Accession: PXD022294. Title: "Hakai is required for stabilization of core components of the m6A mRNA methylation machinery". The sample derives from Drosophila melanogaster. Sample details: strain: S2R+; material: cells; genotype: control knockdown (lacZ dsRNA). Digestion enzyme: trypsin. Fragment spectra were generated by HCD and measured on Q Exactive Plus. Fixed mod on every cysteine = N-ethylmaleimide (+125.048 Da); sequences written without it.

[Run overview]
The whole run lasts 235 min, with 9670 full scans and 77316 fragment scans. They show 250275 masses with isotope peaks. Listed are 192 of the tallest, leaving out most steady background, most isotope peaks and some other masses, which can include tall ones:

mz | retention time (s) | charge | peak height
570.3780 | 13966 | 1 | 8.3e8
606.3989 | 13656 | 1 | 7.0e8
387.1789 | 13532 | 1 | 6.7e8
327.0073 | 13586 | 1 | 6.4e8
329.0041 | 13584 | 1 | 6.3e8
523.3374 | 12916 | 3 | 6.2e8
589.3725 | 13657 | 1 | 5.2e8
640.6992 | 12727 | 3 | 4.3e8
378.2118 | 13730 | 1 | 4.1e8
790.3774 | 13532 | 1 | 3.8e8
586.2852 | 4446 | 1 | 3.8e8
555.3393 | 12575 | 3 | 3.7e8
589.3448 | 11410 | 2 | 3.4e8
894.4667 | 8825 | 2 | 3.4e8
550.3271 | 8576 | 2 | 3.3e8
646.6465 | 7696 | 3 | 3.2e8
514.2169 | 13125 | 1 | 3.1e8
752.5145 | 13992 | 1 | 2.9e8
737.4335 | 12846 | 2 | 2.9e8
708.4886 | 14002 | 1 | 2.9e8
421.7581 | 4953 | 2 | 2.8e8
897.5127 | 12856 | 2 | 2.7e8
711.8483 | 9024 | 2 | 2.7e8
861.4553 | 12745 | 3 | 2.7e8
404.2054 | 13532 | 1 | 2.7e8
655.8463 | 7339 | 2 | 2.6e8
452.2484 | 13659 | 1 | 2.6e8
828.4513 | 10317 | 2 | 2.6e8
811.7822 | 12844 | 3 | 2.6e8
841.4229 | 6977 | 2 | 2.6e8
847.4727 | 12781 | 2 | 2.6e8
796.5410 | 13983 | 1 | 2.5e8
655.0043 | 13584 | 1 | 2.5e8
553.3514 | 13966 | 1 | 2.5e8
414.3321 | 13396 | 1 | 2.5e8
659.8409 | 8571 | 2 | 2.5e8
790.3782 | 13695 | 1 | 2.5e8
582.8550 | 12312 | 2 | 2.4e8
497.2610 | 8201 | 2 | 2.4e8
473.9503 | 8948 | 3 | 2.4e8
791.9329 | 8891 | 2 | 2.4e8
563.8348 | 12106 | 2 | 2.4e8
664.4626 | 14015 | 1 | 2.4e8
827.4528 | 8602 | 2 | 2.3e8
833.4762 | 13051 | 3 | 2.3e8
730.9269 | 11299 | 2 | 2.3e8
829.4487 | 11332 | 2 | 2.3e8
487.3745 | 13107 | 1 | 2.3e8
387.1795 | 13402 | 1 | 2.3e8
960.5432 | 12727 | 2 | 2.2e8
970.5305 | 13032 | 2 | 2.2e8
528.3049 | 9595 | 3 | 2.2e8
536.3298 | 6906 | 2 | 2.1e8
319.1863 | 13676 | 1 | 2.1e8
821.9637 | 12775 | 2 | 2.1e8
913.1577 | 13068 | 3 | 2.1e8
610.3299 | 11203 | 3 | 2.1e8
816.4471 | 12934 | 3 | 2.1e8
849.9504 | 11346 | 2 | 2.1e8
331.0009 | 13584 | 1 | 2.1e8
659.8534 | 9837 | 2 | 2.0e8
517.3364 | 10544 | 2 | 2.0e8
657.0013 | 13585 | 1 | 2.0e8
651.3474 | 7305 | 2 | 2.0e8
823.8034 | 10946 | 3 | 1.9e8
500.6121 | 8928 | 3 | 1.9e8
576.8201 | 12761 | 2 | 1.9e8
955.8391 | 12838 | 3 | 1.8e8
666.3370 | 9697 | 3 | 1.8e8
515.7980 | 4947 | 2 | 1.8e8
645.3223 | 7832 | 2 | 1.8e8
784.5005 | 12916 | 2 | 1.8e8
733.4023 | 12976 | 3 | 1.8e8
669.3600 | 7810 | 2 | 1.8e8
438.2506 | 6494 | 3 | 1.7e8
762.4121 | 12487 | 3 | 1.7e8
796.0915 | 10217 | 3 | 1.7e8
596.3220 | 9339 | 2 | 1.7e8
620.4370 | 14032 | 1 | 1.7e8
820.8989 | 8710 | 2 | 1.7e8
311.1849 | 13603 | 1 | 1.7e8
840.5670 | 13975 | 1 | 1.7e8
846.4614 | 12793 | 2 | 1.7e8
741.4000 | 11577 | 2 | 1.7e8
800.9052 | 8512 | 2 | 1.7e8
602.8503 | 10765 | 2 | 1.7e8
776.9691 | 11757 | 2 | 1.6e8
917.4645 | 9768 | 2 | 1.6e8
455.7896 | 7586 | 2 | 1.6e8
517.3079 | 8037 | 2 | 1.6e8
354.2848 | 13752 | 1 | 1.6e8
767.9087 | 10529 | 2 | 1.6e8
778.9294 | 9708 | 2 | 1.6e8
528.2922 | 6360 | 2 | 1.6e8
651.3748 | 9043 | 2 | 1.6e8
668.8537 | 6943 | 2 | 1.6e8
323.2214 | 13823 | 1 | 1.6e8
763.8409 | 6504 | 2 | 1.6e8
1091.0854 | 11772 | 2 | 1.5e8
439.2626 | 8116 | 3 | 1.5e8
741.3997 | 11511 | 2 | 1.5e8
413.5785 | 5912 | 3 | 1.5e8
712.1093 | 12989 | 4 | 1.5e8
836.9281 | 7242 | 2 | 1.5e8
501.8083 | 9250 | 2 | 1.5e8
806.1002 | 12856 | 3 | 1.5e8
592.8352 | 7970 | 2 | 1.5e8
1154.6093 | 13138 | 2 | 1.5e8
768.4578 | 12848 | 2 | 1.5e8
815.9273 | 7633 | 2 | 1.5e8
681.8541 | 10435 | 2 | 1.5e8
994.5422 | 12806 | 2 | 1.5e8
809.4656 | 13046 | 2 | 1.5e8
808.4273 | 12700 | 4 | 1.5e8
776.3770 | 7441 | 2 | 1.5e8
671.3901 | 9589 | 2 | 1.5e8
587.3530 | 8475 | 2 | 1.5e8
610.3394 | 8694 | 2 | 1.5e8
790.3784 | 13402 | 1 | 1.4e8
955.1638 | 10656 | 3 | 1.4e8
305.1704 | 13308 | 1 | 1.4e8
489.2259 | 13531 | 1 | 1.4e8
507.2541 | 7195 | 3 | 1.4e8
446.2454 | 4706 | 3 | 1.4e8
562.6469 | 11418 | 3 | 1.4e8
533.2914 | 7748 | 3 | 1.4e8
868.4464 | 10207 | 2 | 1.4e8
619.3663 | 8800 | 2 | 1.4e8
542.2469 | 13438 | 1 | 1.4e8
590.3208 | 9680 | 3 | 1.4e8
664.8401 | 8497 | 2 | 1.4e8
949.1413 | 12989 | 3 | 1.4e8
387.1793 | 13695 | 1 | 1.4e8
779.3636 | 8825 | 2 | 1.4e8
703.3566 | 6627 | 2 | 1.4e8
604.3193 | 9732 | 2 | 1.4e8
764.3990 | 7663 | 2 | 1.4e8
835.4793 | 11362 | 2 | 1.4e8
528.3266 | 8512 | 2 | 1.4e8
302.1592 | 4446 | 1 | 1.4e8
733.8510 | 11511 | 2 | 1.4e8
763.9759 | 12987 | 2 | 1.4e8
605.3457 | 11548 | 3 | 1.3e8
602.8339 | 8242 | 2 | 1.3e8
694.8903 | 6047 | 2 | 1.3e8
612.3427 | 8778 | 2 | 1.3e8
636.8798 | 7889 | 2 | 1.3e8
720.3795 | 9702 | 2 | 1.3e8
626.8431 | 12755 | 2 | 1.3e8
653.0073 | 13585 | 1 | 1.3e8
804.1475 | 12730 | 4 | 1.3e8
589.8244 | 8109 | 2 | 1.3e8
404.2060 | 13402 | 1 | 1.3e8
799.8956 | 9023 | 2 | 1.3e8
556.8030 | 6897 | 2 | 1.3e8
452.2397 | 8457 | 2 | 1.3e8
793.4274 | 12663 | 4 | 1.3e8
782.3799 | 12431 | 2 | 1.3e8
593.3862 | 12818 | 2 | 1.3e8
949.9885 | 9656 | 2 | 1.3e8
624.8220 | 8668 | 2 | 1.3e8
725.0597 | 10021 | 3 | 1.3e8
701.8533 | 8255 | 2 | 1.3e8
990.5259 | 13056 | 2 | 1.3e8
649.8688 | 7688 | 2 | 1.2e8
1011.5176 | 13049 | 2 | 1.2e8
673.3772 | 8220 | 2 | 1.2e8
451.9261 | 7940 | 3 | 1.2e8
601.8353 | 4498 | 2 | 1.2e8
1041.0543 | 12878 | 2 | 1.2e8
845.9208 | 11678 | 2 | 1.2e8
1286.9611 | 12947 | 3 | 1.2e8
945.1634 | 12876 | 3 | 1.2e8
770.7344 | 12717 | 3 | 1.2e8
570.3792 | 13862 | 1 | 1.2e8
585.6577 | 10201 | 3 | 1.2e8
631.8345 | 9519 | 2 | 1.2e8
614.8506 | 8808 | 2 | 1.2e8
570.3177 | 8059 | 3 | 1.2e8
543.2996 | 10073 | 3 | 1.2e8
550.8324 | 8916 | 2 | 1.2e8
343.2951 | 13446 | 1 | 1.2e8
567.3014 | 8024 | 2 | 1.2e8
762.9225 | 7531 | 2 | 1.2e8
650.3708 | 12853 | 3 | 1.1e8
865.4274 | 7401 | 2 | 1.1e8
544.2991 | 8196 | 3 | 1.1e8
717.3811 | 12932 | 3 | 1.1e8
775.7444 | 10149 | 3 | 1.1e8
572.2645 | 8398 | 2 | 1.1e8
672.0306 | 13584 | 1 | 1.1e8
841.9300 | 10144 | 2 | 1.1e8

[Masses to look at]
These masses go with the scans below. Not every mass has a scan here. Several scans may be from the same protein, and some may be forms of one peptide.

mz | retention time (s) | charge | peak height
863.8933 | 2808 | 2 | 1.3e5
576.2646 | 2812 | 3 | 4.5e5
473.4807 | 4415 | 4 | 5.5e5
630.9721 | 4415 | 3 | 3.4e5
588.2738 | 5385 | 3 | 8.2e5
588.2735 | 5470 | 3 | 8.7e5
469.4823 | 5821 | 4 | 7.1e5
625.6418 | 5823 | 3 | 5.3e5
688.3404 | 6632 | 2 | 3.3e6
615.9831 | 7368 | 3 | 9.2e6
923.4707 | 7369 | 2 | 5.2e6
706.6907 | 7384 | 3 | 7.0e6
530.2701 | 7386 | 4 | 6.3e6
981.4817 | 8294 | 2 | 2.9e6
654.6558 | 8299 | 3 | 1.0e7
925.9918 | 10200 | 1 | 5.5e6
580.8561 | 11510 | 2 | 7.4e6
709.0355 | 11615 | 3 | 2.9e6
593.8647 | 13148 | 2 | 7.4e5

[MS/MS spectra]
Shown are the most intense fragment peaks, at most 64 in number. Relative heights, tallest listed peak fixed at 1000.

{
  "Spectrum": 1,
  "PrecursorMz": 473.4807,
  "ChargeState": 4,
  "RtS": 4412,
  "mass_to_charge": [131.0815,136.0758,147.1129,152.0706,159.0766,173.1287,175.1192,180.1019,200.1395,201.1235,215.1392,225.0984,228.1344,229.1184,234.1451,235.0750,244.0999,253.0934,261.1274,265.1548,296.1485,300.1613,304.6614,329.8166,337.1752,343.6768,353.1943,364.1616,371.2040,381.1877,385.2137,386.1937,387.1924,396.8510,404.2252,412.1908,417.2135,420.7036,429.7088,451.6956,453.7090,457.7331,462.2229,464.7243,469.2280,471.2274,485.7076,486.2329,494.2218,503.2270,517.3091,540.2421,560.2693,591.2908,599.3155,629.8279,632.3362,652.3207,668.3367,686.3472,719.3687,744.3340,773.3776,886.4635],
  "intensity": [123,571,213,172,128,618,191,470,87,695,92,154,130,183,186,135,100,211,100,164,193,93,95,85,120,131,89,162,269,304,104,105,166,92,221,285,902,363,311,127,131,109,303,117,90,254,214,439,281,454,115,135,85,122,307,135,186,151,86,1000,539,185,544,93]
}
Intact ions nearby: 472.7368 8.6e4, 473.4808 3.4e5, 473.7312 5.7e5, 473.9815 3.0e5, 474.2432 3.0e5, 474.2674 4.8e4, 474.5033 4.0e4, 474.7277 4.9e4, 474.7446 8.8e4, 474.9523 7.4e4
Possible peptides:
#1 KDHINYSM(ox)LSSIDHSK (confidence 99%)
Source protein: Proteasome-associated protein ECM29 homolog (CG8858, Q9V677)
Explained peaks: 147.1129 y1 | 234.1451 y2 | 371.2040 y3 | 486.2329 y4 | 599.3155 y5 | 300.1613 y5(2+) | 686.3472 y6 | 343.6768 y6(2+) | 773.3776 y7 | 387.1924 y7(2+) | 886.4635 y8 | 381.1877 b3 | 304.6614 b5(2+) | 386.1937 b6(2+) | 429.7088 b7(2+) | 503.2270 b8(2+) | 469.2280 b12(3+) | 668.3367 y6-18 | 364.1616 b3-17 | 591.2908 b5-17 | 296.1485 b5-17(2+) | 420.7036 b7-18(2+) | 494.2218 b8-18(2+) | 353.1943 a3 | 173.1287 int LS-28 | 200.1395 int IN-28 | 201.1235 int LS | 225.0984 int HS | 228.1344 int IN | 229.1184 int ID | 235.0750 int SM(ox) | 253.0934 int DH | 261.1274 int M(ox)L | 136.0758 immonium Y

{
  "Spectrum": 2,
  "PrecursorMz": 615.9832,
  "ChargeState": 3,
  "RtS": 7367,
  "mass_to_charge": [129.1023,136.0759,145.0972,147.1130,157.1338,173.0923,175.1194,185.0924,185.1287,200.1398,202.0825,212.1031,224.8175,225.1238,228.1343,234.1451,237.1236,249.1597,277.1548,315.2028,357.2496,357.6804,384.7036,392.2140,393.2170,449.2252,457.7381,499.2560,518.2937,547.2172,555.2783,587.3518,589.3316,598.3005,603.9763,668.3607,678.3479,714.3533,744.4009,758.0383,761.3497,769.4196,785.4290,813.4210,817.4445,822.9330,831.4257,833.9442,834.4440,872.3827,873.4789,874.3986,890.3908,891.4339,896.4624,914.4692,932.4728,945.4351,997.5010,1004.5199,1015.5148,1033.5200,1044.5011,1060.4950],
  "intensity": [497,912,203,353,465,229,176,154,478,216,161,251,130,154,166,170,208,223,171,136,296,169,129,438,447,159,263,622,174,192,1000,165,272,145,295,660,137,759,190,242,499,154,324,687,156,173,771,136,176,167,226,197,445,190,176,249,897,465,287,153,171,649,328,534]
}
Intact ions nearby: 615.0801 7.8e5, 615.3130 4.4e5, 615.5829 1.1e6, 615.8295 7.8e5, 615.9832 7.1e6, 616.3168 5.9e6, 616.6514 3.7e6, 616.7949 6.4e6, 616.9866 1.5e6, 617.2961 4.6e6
Possible peptides:
#1 NSLRENVTTYLYGTSK (confidence 99%)
Source protein: Proteasome-associated protein ECM29 homolog (CG8858, Q9V677)
Explained peaks: 147.1130 y1 | 234.1451 y2 | 392.2140 y4 | 555.2783 y5 | 668.3607 y6 | 831.4257 y7 | 932.4728 y8 | 1033.5200 y9 | 822.9330 y14(2+) | 202.0825 b2 | 714.3533 b6 | 357.6804 b6(2+) | 813.4210 b7 | 914.4692 b8 | 457.7381 b8(2+) | 1015.5148 b9 | 129.1023 y1-18 | 896.4624 b8-18 | 449.2252 b8-17(2+) | 997.5010 b9-18 | 499.2560 b9-18(2+) | 785.4290 a7 | 249.1597 int YL-28 | 277.1548 int YL | 136.0759 immonium Y
Probable co-eluting peptide: ATGLETLCDGK, 2+, precursor 616.79. Ions: 173.0923 b2 | 547.2172 y4 | 761.3497 y6 | 890.3908 y7 | 1060.4950 y9

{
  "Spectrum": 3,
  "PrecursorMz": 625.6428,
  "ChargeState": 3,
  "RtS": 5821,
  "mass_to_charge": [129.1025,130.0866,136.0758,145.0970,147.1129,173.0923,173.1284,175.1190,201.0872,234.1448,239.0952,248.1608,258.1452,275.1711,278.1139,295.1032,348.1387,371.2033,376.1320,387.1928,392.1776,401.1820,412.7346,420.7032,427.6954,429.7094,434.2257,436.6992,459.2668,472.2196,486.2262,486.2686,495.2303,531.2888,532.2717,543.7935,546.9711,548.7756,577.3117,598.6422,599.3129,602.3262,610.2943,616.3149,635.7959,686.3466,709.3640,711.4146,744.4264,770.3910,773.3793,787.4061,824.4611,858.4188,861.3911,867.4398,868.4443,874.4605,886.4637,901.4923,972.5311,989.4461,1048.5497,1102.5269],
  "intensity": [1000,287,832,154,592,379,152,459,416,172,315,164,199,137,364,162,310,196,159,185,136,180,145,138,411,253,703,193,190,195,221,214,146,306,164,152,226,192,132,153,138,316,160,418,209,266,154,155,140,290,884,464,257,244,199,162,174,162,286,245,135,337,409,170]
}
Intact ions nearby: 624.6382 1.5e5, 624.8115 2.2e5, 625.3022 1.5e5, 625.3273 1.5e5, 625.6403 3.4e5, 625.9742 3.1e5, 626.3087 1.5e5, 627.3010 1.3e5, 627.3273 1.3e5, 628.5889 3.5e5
Relative to scan 1, the neutral mass is about 15.99 Da lighter. Recurring here: that scan's y2, y3, y4, y5, y6, y7, y7(2+) and y8. Moved by the same mass, divided by the ion's charge: scan 1's b8(2+) to 495.2303.
Possible peptides:
#1 KDHINYSMLSSIDHSK (confidence 99%)
Source protein: Proteasome-associated protein ECM29 homolog (CG8858, Q9V677)
Explained peaks: 147.1129 y1 | 234.1448 y2 | 371.2033 y3 | 486.2262 y4 | 599.3129 y5 | 686.3466 y6 | 773.3793 y7 | 387.1928 y7(2+) | 886.4637 y8 | 429.7094 b7(2+) | 989.4461 b8 | 495.2303 b8(2+) | 1102.5269 b9 | 129.1025 y1-18 | 130.0866 y1-17 | 868.4443 y8-18 | 420.7032 b7-18(2+) | 136.0758 immonium Y

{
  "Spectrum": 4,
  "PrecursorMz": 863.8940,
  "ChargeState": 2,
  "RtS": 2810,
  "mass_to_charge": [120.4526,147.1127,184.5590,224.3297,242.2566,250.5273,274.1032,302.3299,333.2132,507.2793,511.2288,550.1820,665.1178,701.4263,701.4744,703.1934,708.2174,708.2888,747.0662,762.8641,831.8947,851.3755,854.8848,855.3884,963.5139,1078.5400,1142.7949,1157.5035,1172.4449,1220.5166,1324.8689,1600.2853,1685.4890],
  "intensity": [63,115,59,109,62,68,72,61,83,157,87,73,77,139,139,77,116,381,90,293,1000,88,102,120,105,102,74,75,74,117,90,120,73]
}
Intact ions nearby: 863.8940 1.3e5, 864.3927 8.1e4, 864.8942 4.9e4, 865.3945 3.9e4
Possible peptides:
#1 SDAM(ox)EVDKNVDSSSVK (confidence 99%)
Source protein: Proteasome-associated protein ECM29 homolog (CG8858, Q9V677)
Explained peaks: 147.1127 y1 | 333.2132 y3 | 507.2793 y5 | 963.5139 y9 | 1078.5400 y10 | 762.8641 y14(2+) | 274.1032 b3 | 550.1820 b5 | 1220.5166 b11 | 831.8947 precursor-64(2+) | 854.8848 precursor-18(2+) | 855.3884 precursor-17(2+)

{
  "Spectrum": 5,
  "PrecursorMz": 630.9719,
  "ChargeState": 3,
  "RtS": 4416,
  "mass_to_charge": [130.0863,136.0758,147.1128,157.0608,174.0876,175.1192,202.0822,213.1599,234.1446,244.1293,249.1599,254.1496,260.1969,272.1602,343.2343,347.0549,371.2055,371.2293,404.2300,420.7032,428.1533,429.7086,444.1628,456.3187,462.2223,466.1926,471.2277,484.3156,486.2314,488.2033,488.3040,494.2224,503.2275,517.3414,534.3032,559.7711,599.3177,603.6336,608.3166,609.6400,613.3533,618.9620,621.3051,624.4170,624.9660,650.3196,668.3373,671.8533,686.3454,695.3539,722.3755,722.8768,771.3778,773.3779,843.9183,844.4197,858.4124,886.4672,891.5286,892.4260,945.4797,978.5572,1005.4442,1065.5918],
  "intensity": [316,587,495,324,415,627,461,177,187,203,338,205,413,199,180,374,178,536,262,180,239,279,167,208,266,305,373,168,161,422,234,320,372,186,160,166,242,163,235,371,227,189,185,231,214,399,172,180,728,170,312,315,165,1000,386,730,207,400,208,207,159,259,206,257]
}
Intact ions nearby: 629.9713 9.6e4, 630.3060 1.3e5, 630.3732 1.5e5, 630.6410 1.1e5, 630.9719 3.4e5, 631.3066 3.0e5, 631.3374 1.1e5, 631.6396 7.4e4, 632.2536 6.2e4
Same neutral mass as scan 1, at another charge and at about the same time. The peaks in common include that scan's y1, y2, y3, y4, y5, y6, y7 and y8.
Possible peptides:
#1 KDHINYSM(ox)LSSIDHSK (confidence 99%)
Source protein: Proteasome-associated protein ECM29 homolog (CG8858, Q9V677)
Explained peaks: 147.1128 y1 | 234.1446 y2 | 371.2055 y3 | 486.2314 y4 | 599.3177 y5 | 686.3454 y6 | 773.3779 y7 | 886.4672 y8 | 244.1293 b2 | 608.3166 b5 | 771.3778 b6 | 858.4124 b7 | 429.7086 b7(2+) | 1005.4442 b8 | 503.2275 b8(2+) | 559.7711 b9(2+) | 130.0863 y1-17 | 668.3373 y6-18 | 420.7032 b7-18(2+) | 494.2224 b8-18(2+) | 609.6400 precursor-64(3+) | 624.9660 precursor-18(3+) | 136.0758 immonium Y

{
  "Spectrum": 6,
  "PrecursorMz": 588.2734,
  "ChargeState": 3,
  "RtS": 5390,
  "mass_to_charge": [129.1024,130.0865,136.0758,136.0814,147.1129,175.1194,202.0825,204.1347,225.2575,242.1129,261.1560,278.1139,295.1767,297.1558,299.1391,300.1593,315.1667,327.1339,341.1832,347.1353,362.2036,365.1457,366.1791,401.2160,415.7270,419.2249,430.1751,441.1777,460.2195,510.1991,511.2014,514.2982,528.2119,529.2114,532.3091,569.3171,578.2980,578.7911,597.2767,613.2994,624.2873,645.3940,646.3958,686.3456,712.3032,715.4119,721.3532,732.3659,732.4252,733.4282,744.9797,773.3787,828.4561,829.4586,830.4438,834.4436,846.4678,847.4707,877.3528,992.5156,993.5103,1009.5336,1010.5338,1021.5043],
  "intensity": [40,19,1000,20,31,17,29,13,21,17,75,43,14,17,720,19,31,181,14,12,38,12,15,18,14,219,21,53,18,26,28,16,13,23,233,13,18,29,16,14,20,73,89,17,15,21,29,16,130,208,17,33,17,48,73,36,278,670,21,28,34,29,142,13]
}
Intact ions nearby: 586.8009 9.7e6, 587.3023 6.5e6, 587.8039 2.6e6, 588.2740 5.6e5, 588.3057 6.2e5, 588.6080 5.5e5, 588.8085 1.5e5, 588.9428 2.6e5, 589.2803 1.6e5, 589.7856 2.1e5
Compared with scan 1, this peptide measures about 128.10 Da lighter. Recurring here: that scan's y1, y5(2+), y6 and y7.
Possible peptides:
#1 DHINYSM(ox)LSSIDHSK (confidence 90%)
Source protein: Proteasome-associated protein ECM29 homolog (CG8858, Q9V677)
Explained peaks: 147.1129 y1 | 300.1593 y5(2+) | 686.3456 y6 | 773.3787 y7 | 366.1791 b3 | 877.3528 b7 | 129.1024 y1-18 | 130.0865 y1-17 | 712.3032 b6-18 | 430.1751 b7-18(2+) | 347.1353 int NYS-18 | 365.1457 int NYS | 136.0758 immonium Y
Probable co-eluting peptide: YYNSIIGTGGK, 2+, precursor 586.80. Ions: 204.1347 y2 | 261.1560 y3 | 327.1339 b2 | 362.2036 y4 | 419.2249 y5 | 441.1777 b3 | 528.2119 b4 | 532.3091 y6 | 645.3940 y7 | 732.4252 y8 | 846.4678 y9 | 1009.5336 y10

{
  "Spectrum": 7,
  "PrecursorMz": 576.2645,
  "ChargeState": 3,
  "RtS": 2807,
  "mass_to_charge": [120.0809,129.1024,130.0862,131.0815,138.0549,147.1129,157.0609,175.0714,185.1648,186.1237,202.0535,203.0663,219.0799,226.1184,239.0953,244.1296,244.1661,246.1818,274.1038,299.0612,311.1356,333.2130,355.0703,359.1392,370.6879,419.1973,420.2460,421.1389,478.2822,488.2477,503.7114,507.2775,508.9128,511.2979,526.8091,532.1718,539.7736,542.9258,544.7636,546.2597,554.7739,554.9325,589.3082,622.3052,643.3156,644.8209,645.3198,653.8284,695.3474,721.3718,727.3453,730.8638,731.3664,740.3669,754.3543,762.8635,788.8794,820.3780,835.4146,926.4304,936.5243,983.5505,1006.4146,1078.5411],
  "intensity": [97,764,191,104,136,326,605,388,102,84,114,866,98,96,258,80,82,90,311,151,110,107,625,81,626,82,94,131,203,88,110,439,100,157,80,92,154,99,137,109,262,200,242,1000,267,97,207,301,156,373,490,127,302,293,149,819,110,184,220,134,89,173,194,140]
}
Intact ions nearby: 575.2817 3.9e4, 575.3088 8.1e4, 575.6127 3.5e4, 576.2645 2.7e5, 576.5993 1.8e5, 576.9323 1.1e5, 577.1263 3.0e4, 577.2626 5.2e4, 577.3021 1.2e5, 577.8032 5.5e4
The same neutral mass as scan 4, in a different charge state and at about the same time. The peaks in common include that scan's b3, y1, y3, y5, y10 and y14(2+).
Possible peptides:
#1 SDAM(ox)EVDKNVDSSSVK (confidence 99%)
Source protein: Proteasome-associated protein ECM29 homolog (CG8858, Q9V677)
Explained peaks: 147.1129 y1 | 246.1818 y2 | 333.2130 y3 | 420.2460 y4 | 507.2775 y5 | 622.3052 y6 | 721.3718 y7 | 835.4146 y8 | 1078.5411 y10 | 539.7736 y10(2+) | 589.3082 y11(2+) | 653.8284 y12(2+) | 727.3453 y13(2+) | 762.8635 y14(2+) | 508.9128 y14(3+) | 820.3780 y15(2+) | 203.0663 b2 | 274.1038 b3 | 421.1389 b4 | 1006.4146 b9 | 503.7114 b9(2+) | 129.1024 y1-18 | 130.0862 y1-17 | 644.8209 y12-18(2+) | 645.3198 y12-17(2+) | 695.3474 y13-64(2+) | 730.8638 y14-64(2+) | 754.3543 y14-17(2+) | 532.1718 b5-18 | 175.0714 a2 | 554.9325 precursor-64(3+) | 219.0799 int AM(ox) | 244.1296 int DK
Probable co-eluting peptide: AKIQDKEGIPPDQQR, 3+, precursor 574.98. Ions: 546.2597 y4 | 643.3156 y5 | 740.3669 y6 | 983.5505 b9

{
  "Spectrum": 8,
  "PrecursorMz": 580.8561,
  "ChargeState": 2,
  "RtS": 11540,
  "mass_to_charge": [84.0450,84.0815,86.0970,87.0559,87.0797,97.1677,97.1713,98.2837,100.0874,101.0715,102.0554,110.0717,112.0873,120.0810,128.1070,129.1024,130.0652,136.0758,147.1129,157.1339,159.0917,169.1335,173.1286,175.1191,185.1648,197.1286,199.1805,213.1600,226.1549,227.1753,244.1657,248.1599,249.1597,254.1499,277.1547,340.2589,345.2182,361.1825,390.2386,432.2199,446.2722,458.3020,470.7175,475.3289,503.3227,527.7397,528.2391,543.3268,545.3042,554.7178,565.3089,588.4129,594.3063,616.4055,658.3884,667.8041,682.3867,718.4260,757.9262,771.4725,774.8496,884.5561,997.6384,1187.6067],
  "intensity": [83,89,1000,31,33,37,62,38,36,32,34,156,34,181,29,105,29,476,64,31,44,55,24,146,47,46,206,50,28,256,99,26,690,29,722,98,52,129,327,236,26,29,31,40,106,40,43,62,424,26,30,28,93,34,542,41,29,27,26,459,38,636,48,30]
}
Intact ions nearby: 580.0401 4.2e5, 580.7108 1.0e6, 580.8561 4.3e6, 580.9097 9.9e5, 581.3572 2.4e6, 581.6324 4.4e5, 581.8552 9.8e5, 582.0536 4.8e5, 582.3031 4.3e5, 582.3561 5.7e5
Possible peptides:
#1 YLLLLIAGER (confidence 99%)
Source protein: Proteasome-associated protein ECM29 homolog (CG8858, Q9V677)
Explained peaks: 175.1191 y1 | 361.1825 y3 | 432.2199 y4 | 545.3042 y5 | 658.3884 y6 | 771.4725 y7 | 884.5561 y8 | 997.6384 y9 | 277.1547 b2 | 390.2386 b3 | 503.3227 b4 | 616.4055 b5 | 249.1597 a2 | 475.3289 a4 | 588.4129 a5 | 199.1805 int LL-28 | 227.1753 int LL | 340.2589 int LLL | 84.0450 immonium E-18 | 86.0970 immonium L/I | 102.0554 immonium E | 112.0873 immonium R-17 | 136.0758 immonium Y

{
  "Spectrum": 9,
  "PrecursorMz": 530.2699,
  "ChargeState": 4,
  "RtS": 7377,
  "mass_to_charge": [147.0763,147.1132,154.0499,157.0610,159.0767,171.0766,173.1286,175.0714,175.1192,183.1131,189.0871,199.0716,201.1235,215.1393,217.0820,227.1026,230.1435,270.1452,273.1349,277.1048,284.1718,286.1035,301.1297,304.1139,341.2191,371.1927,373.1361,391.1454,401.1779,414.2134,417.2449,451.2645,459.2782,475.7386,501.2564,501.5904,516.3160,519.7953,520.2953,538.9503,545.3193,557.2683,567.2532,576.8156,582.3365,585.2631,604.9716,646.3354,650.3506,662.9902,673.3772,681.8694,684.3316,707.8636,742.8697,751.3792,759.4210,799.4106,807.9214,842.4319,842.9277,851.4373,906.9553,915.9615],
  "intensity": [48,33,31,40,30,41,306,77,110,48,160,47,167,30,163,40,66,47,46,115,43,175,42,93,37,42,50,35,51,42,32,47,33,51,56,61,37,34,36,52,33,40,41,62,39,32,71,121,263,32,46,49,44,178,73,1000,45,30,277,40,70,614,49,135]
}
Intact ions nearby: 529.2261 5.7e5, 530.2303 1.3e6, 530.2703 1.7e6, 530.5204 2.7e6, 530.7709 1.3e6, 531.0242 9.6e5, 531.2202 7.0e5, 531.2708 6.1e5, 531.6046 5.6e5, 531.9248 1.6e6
Possible peptides:
#1 ISSESISDFNHLSLEQRR (confidence 99%)
Source protein: Proteasome-associated protein ECM29 homolog (CG8858, Q9V677)
Explained peaks: 175.1192 y1 | 459.2782 y3 | 230.1435 y3(2+) | 451.2645 y7(2+) | 519.7953 y8(2+) | 576.8156 y9(2+) | 650.3506 y10(2+) | 707.8636 y11(2+) | 751.3792 y12(2+) | 501.2564 y12(3+) | 807.9214 y13(2+) | 538.9503 y13(3+) | 851.4373 y14(2+) | 915.9615 y15(2+) | 201.1235 b2 | 742.8697 y12-17(2+) | 799.4106 y13-17(2+) | 842.4319 y14-18(2+) | 842.9277 y14-17(2+) | 906.9553 y15-18(2+) | 183.1131 b2-18 | 270.1452 b3-18 | 173.1286 a2 | 147.0763 int SS-28 | 157.0610 int SS-18 | 175.0714 int SS | 189.0871 int SE-28 | 199.0716 int SE-18 | 217.0820 int SE | 286.1035 int SSE-18 | 304.1139 int SSE | 371.1927 int LEQ | 391.1454 int SSES | 501.5904 y12(3+) 13C | 520.2953 y8(2+) 13C

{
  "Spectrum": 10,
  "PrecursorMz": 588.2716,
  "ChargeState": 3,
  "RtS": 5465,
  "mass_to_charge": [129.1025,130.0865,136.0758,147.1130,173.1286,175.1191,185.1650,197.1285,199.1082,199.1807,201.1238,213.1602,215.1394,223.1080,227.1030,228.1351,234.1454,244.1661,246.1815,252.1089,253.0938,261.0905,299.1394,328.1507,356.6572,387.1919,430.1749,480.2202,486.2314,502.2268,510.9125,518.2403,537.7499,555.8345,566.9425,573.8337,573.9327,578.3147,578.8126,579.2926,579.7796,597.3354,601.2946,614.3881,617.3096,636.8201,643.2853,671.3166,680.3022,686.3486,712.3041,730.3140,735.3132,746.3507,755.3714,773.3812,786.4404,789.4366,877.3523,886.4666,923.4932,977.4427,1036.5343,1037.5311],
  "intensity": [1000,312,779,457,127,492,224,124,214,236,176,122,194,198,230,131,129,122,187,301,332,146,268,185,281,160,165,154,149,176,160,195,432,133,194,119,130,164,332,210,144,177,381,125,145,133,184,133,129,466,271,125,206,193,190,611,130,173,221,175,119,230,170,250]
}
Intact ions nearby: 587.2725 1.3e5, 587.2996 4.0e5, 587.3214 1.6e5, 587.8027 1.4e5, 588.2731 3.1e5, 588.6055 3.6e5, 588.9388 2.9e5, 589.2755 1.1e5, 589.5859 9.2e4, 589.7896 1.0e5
Same precursor as scan 6. Shared peaks include scan 6's b7, y1, y6 and y7.
Possible peptides:
#1 DHINYSM(ox)LSSIDHSK (confidence 99%)
Source protein: Proteasome-associated protein ECM29 homolog (CG8858, Q9V677)
Explained peaks: 147.1130 y1 | 234.1454 y2 | 486.2314 y4 | 686.3486 y6 | 773.3812 y7 | 387.1919 y7(2+) | 886.4666 y8 | 253.0938 b2 | 480.2202 b4 | 643.2853 b5 | 730.3140 b6 | 877.3523 b7 | 129.1025 y1-18 | 130.0865 y1-17 | 755.3714 y7-18 | 712.3041 b6-18 | 356.6572 b6-18(2+) | 430.1749 b7-18(2+) | 566.9425 precursor-64(3+) | 136.0758 immonium Y

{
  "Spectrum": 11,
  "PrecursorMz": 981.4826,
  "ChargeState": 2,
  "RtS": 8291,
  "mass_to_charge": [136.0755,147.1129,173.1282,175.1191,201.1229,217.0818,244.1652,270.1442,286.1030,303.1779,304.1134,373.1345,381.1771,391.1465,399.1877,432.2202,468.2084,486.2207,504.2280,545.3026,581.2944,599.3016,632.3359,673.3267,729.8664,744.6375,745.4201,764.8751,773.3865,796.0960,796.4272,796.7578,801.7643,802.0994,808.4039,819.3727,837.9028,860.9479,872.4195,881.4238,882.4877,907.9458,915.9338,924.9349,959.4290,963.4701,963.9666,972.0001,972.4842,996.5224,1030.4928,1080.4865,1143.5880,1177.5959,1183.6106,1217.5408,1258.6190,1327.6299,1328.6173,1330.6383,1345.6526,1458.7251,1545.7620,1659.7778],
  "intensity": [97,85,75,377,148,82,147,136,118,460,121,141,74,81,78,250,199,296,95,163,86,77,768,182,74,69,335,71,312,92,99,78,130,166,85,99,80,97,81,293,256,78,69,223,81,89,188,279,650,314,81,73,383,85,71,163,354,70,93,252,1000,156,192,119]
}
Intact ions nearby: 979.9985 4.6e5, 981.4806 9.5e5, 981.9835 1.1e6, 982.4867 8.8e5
Relative to scan 9, the neutral mass is about 156.10 Da lighter. The peaks in common include scan 9's b2 and y1. Moved by the same mass, divided by the ion's charge: scan 9's y3 to 303.1779 (y2 here), y12(2+) to 673.3267 (y11(2+) here), y13(2+) to 729.8664 (y12(2+) here), y14(2+) to 773.3865 (y13(2+) here), y15(2+) to 837.9028 (y14(2+) here).
Possible peptides:
#1 ISSESISDFNHLSLEQR (confidence 99%)
Source protein: Proteasome-associated protein ECM29 homolog (CG8858, Q9V677)
Explained peaks: 175.1191 y1 | 303.1779 y2 | 432.2202 y3 | 545.3026 y4 | 632.3359 y5 | 745.4201 y6 | 882.4877 y7 | 996.5224 y8 | 1143.5880 y9 | 1258.6190 y10 | 1345.6526 y11 | 673.3267 y11(2+) | 1458.7251 y12 | 729.8664 y12(2+) | 1545.7620 y13 | 773.3865 y13(2+) | 837.9028 y14(2+) | 881.4238 y15(2+) | 924.9349 y16(2+) | 201.1229 b2 | 504.2280 b5 | 819.3727 b8 | 1080.4865 b10 | 1217.5408 b11 | 1330.6383 b12 | 1659.7778 b15 | 1327.6299 y11-18 | 1328.6173 y11-17 | 764.8751 y13-17(2+) | 872.4195 y15-18(2+) | 915.9338 y16-18(2+) | 270.1442 b3-18 | 399.1877 b4-18 | 486.2207 b5-18 | 599.3016 b6-18 | 173.1282 a2 | 972.4842 precursor-18(2+) | 217.0818 int SE | 286.1030 int SSE-18 | 304.1134 int SSE | 391.1465 int SSES

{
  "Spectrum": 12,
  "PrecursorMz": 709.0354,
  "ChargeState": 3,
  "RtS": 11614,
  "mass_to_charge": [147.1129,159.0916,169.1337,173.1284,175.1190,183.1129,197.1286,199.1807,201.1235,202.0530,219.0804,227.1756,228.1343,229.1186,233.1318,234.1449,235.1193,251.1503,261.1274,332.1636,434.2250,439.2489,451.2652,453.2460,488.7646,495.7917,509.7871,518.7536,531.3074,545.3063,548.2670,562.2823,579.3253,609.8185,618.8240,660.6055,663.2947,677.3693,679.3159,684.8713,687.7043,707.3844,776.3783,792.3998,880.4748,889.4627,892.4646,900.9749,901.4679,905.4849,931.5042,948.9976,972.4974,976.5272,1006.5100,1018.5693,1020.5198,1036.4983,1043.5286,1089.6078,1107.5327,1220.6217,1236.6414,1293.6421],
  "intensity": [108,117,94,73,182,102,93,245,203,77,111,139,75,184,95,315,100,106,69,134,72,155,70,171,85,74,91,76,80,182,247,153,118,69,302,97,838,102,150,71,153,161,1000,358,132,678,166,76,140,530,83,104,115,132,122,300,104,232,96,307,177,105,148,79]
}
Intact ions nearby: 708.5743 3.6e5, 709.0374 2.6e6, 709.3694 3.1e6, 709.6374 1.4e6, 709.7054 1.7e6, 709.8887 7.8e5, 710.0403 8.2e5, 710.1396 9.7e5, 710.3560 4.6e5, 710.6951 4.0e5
Possible peptides:
#1 LDGQQHLLLAM(ox)LLDNAESK (confidence 99%)
Source protein: Proteasome-associated protein ECM29 homolog (CG8858, Q9V677)
Explained peaks: 147.1129 y1 | 234.1449 y2 | 434.2250 y4 | 548.2670 y5 | 663.2947 y6 | 776.3783 y7 | 889.4627 y8 | 1036.4983 y9 | 518.7536 y9(2+) | 1107.5327 y10 | 1220.6217 y11 | 948.9976 y17(2+) | 1006.5100 y18(2+) | 229.1186 b2 | 679.3159 b6 | 792.3998 b7 | 905.4849 b8 | 453.2460 b8(2+) | 1018.5693 b9 | 509.7871 b9(2+) | 1089.6078 b10 | 545.3063 b10(2+) | 1236.6414 b11 | 618.8240 b11(2+) | 972.4974 y9-64 | 609.8185 b11-18(2+) | 201.1235 a2 | 687.7043 precursor-64(3+) | 199.1807 int LL-28 | 219.0804 int AM(ox) | 227.1756 int LL | 233.1318 int M(ox)L-28 | 251.1503 int HL | 261.1274 int M(ox)L | 332.1636 int LAM(ox)

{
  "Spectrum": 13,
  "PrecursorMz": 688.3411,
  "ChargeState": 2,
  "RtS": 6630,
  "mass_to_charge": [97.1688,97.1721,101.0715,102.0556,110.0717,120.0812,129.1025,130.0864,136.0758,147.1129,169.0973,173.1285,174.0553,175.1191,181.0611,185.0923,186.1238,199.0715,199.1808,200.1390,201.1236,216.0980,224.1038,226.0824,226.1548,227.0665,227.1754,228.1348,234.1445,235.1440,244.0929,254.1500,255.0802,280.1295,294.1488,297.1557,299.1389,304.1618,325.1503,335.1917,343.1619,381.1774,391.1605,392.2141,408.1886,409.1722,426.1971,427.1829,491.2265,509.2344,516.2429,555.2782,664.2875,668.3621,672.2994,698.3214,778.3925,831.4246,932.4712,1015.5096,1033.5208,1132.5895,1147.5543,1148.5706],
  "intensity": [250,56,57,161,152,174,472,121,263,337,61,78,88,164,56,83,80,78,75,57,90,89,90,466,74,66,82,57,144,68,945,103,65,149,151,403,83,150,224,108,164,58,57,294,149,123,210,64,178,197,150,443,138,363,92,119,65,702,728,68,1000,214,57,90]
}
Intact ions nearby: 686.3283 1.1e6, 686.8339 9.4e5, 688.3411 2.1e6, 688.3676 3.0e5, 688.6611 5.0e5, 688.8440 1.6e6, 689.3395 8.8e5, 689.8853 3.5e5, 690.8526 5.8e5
Relative to scan 2, the neutral mass is about 470.26 Da lighter. Recurring here: scan 2's y1, y2, y4, y5, y6, y7, y8 and y9. Shifted by that mass: scan 2's b6 to 244.0929 (b2 here), b7 to 343.1619 (b3 here).
Possible peptides:
#1 ENVTTYLYGTSK (confidence 99%)
Source protein: Proteasome-associated protein ECM29 homolog (CG8858, Q9V677)
Explained peaks: 147.1129 y1 | 234.1445 y2 | 335.1917 y3 | 392.2141 y4 | 555.2782 y5 | 668.3621 y6 | 831.4246 y7 | 932.4712 y8 | 1033.5208 y9 | 1132.5895 y10 | 244.0929 b2 | 343.1619 b3 | 129.1025 y1-18 | 130.0864 y1-17 | 1015.5096 y9-18 | 226.0824 b2-18 | 227.0665 b2-17 | 325.1503 b3-18 | 426.1971 b4-18 | 427.1829 b4-17 | 102.0556 a1 | 216.0980 a2 | 173.1285 int VT-28 | 201.1236 int VT | 409.1722 int YGTS | 136.0758 immonium Y

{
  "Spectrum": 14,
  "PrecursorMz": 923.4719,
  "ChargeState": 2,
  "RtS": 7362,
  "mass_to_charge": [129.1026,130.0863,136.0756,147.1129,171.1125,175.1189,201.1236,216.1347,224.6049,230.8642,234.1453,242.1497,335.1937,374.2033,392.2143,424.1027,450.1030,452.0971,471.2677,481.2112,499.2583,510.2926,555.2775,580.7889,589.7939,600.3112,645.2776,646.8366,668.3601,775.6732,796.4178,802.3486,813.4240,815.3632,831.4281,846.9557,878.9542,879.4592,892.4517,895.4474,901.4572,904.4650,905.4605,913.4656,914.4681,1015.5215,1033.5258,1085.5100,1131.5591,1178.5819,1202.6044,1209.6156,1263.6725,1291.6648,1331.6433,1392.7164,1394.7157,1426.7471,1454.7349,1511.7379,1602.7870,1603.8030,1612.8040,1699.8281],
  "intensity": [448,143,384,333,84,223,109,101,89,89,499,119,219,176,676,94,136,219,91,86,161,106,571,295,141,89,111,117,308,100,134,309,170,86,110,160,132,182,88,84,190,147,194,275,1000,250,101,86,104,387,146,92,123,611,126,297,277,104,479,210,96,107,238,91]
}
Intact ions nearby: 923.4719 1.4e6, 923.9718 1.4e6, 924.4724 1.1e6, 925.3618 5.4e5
The same neutral mass as scan 2, in a different charge state and at about the same time. Shared peaks include that scan's b9, y1, y2, y4, y5, y6, y7 and y9.
Possible peptides:
#1 NSLRENVTTYLYGTSK (confidence 99%)
Source protein: Proteasome-associated protein ECM29 homolog (CG8858, Q9V677)
Explained peaks: 147.1129 y1 | 234.1453 y2 | 335.1937 y3 | 392.2143 y4 | 555.2775 y5 | 668.3601 y6 | 831.4281 y7 | 1033.5258 y9 | 471.2677 b4 | 600.3112 b5 | 813.4240 b7 | 914.4681 b8 | 1015.5215 b9 | 1178.5819 b10 | 589.7939 b10(2+) | 1291.6648 b11 | 1454.7349 b12 | 1511.7379 b13 | 1612.8040 b14 | 1699.8281 b15 | 129.1026 y1-18 | 130.0863 y1-17 | 216.1347 y2-18 | 374.2033 y4-18 | 499.2583 b9-18(2+) | 580.7889 b10-18(2+) | 1263.6725 a11 | 201.1236 int SL | 136.0756 immonium Y

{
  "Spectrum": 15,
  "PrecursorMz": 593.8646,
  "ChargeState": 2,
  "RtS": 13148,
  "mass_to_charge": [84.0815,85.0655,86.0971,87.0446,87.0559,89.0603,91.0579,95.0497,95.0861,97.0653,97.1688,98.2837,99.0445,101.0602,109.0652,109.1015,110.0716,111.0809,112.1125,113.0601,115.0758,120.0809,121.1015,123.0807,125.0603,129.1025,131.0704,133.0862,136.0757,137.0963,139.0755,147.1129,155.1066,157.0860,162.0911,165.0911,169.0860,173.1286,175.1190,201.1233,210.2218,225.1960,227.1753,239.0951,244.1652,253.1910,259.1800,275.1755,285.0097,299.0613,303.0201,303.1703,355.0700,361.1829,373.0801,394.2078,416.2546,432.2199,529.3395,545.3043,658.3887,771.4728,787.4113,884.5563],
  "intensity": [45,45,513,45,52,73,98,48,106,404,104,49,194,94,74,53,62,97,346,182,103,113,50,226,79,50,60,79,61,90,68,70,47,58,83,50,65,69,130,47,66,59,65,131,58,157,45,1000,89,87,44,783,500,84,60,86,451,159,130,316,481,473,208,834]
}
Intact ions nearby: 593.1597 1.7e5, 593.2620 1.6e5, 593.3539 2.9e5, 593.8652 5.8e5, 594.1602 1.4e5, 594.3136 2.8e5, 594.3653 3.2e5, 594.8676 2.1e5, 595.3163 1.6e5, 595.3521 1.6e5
Compared with scan 8, the neutral mass is about 26.02 Da heavier. Shared peaks include that scan's y1, y3, y4, y5, y6, y7 and y8. Shifted by that mass: scan 8's b2 to 303.1703, b3 to 416.2546, b4 to 529.3395.
Possible peptides:
#1 (+26)-YLLLLIAGER (confidence 85%)
Source protein: Proteasome-associated protein ECM29 homolog (CG8858, Q9V677)
Explained peaks: 175.1190 y1 | 361.1829 y3 | 432.2199 y4 | 545.3043 y5 | 658.3887 y6 | 771.4728 y7 | 884.5563 y8 | 303.1703 b2 | 416.2546 b3 | 529.3395 b4 | 162.0911 a1 | 275.1755 a2 | 227.1753 int LL | 86.0971 immonium L/I | 136.0757 immonium Y

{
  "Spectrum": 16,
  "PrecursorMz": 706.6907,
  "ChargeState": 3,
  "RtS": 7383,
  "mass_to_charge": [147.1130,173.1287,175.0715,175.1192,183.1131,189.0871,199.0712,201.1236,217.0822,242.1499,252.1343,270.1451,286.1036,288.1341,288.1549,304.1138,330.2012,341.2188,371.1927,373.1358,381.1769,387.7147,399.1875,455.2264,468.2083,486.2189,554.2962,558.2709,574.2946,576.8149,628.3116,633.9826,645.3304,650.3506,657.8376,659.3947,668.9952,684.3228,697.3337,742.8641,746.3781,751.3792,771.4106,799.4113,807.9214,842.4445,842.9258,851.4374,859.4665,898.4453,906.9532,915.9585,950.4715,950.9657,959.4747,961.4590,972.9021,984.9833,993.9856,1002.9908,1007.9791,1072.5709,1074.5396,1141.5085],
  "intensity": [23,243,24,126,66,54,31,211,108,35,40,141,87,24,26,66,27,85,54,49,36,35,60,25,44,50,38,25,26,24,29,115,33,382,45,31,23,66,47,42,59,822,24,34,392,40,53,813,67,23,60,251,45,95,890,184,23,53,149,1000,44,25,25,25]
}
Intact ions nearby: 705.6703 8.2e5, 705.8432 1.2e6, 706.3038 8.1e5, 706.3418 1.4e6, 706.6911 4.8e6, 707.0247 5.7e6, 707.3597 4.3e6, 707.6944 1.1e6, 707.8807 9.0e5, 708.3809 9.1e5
The same neutral mass as scan 9, in a different charge state and at about the same time. Recurring here: scan 9's b2, y1, y9(2+), y10(2+), y12(2+), y13(2+), y14(2+) and y15(2+).
Possible peptides:
#1 ISSESISDFNHLSLEQRR (confidence 99%)
Source protein: Proteasome-associated protein ECM29 homolog (CG8858, Q9V677)
Explained peaks: 175.1192 y1 | 576.8149 y9(2+) | 650.3506 y10(2+) | 751.3792 y12(2+) | 807.9214 y13(2+) | 851.4374 y14(2+) | 915.9585 y15(2+) | 959.4747 y16(2+) | 1002.9908 y17(2+) | 668.9952 y17(3+) | 201.1236 b2 | 288.1549 b3 | 771.4106 y6-17 | 742.8641 y12-17(2+) | 799.4113 y13-17(2+) | 842.9258 y14-17(2+) | 906.9532 y15-18(2+) | 950.4715 y16-18(2+) | 950.9657 y16-17(2+) | 993.9856 y17-18(2+) | 183.1131 b2-18 | 270.1451 b3-18 | 399.1875 b4-18 | 486.2189 b5-18 | 173.1287 a2 | 175.0715 int SS | 189.0871 int SE-28 | 199.0712 int SE-18 | 217.0822 int SE | 286.1036 int SSE-18 | 304.1138 int SSE | 371.1927 int LEQ

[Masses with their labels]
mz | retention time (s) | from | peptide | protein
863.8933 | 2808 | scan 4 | SDAM(ox)EVDKNVDSSSVK | CG8858
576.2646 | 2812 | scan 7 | SDAM(ox)EVDKNVDSSSVK | CG8858
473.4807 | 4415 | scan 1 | KDHINYSM(ox)LSSIDHSK | CG8858
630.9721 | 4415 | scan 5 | KDHINYSM(ox)LSSIDHSK | CG8858
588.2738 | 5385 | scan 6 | DHINYSM(ox)LSSIDHSK | CG8858
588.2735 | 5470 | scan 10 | DHINYSM(ox)LSSIDHSK | CG8858
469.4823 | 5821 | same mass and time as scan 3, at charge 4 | KDHINYSMLSSIDHSK | CG8858
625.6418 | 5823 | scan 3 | KDHINYSMLSSIDHSK | CG8858
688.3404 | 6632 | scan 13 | ENVTTYLYGTSK | CG8858
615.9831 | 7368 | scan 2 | NSLRENVTTYLYGTSK | CG8858
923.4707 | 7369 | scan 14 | NSLRENVTTYLYGTSK | CG8858
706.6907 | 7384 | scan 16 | ISSESISDFNHLSLEQRR | CG8858
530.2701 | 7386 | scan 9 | ISSESISDFNHLSLEQRR | CG8858
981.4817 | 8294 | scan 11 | ISSESISDFNHLSLEQR | CG8858
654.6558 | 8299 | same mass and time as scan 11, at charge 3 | ISSESISDFNHLSLEQR | CG8858
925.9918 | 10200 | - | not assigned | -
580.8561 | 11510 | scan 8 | YLLLLIAGER | CG8858
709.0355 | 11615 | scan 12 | LDGQQHLLLAM(ox)LLDNAESK | CG8858
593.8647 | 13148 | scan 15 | (+26)-YLLLLIAGER | CG8858

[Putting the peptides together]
- Scans 1, 2, 3, 4, 5, 6, 7, 8, 9, 10, 11, 12, 13, 14, 15 and 16: 9 peptides of Proteasome-associated protein ECM29 homolog (CG8858, Q9V677). These scans cover residues 441-475, 500-541 and 544-561 of its 1890 residues.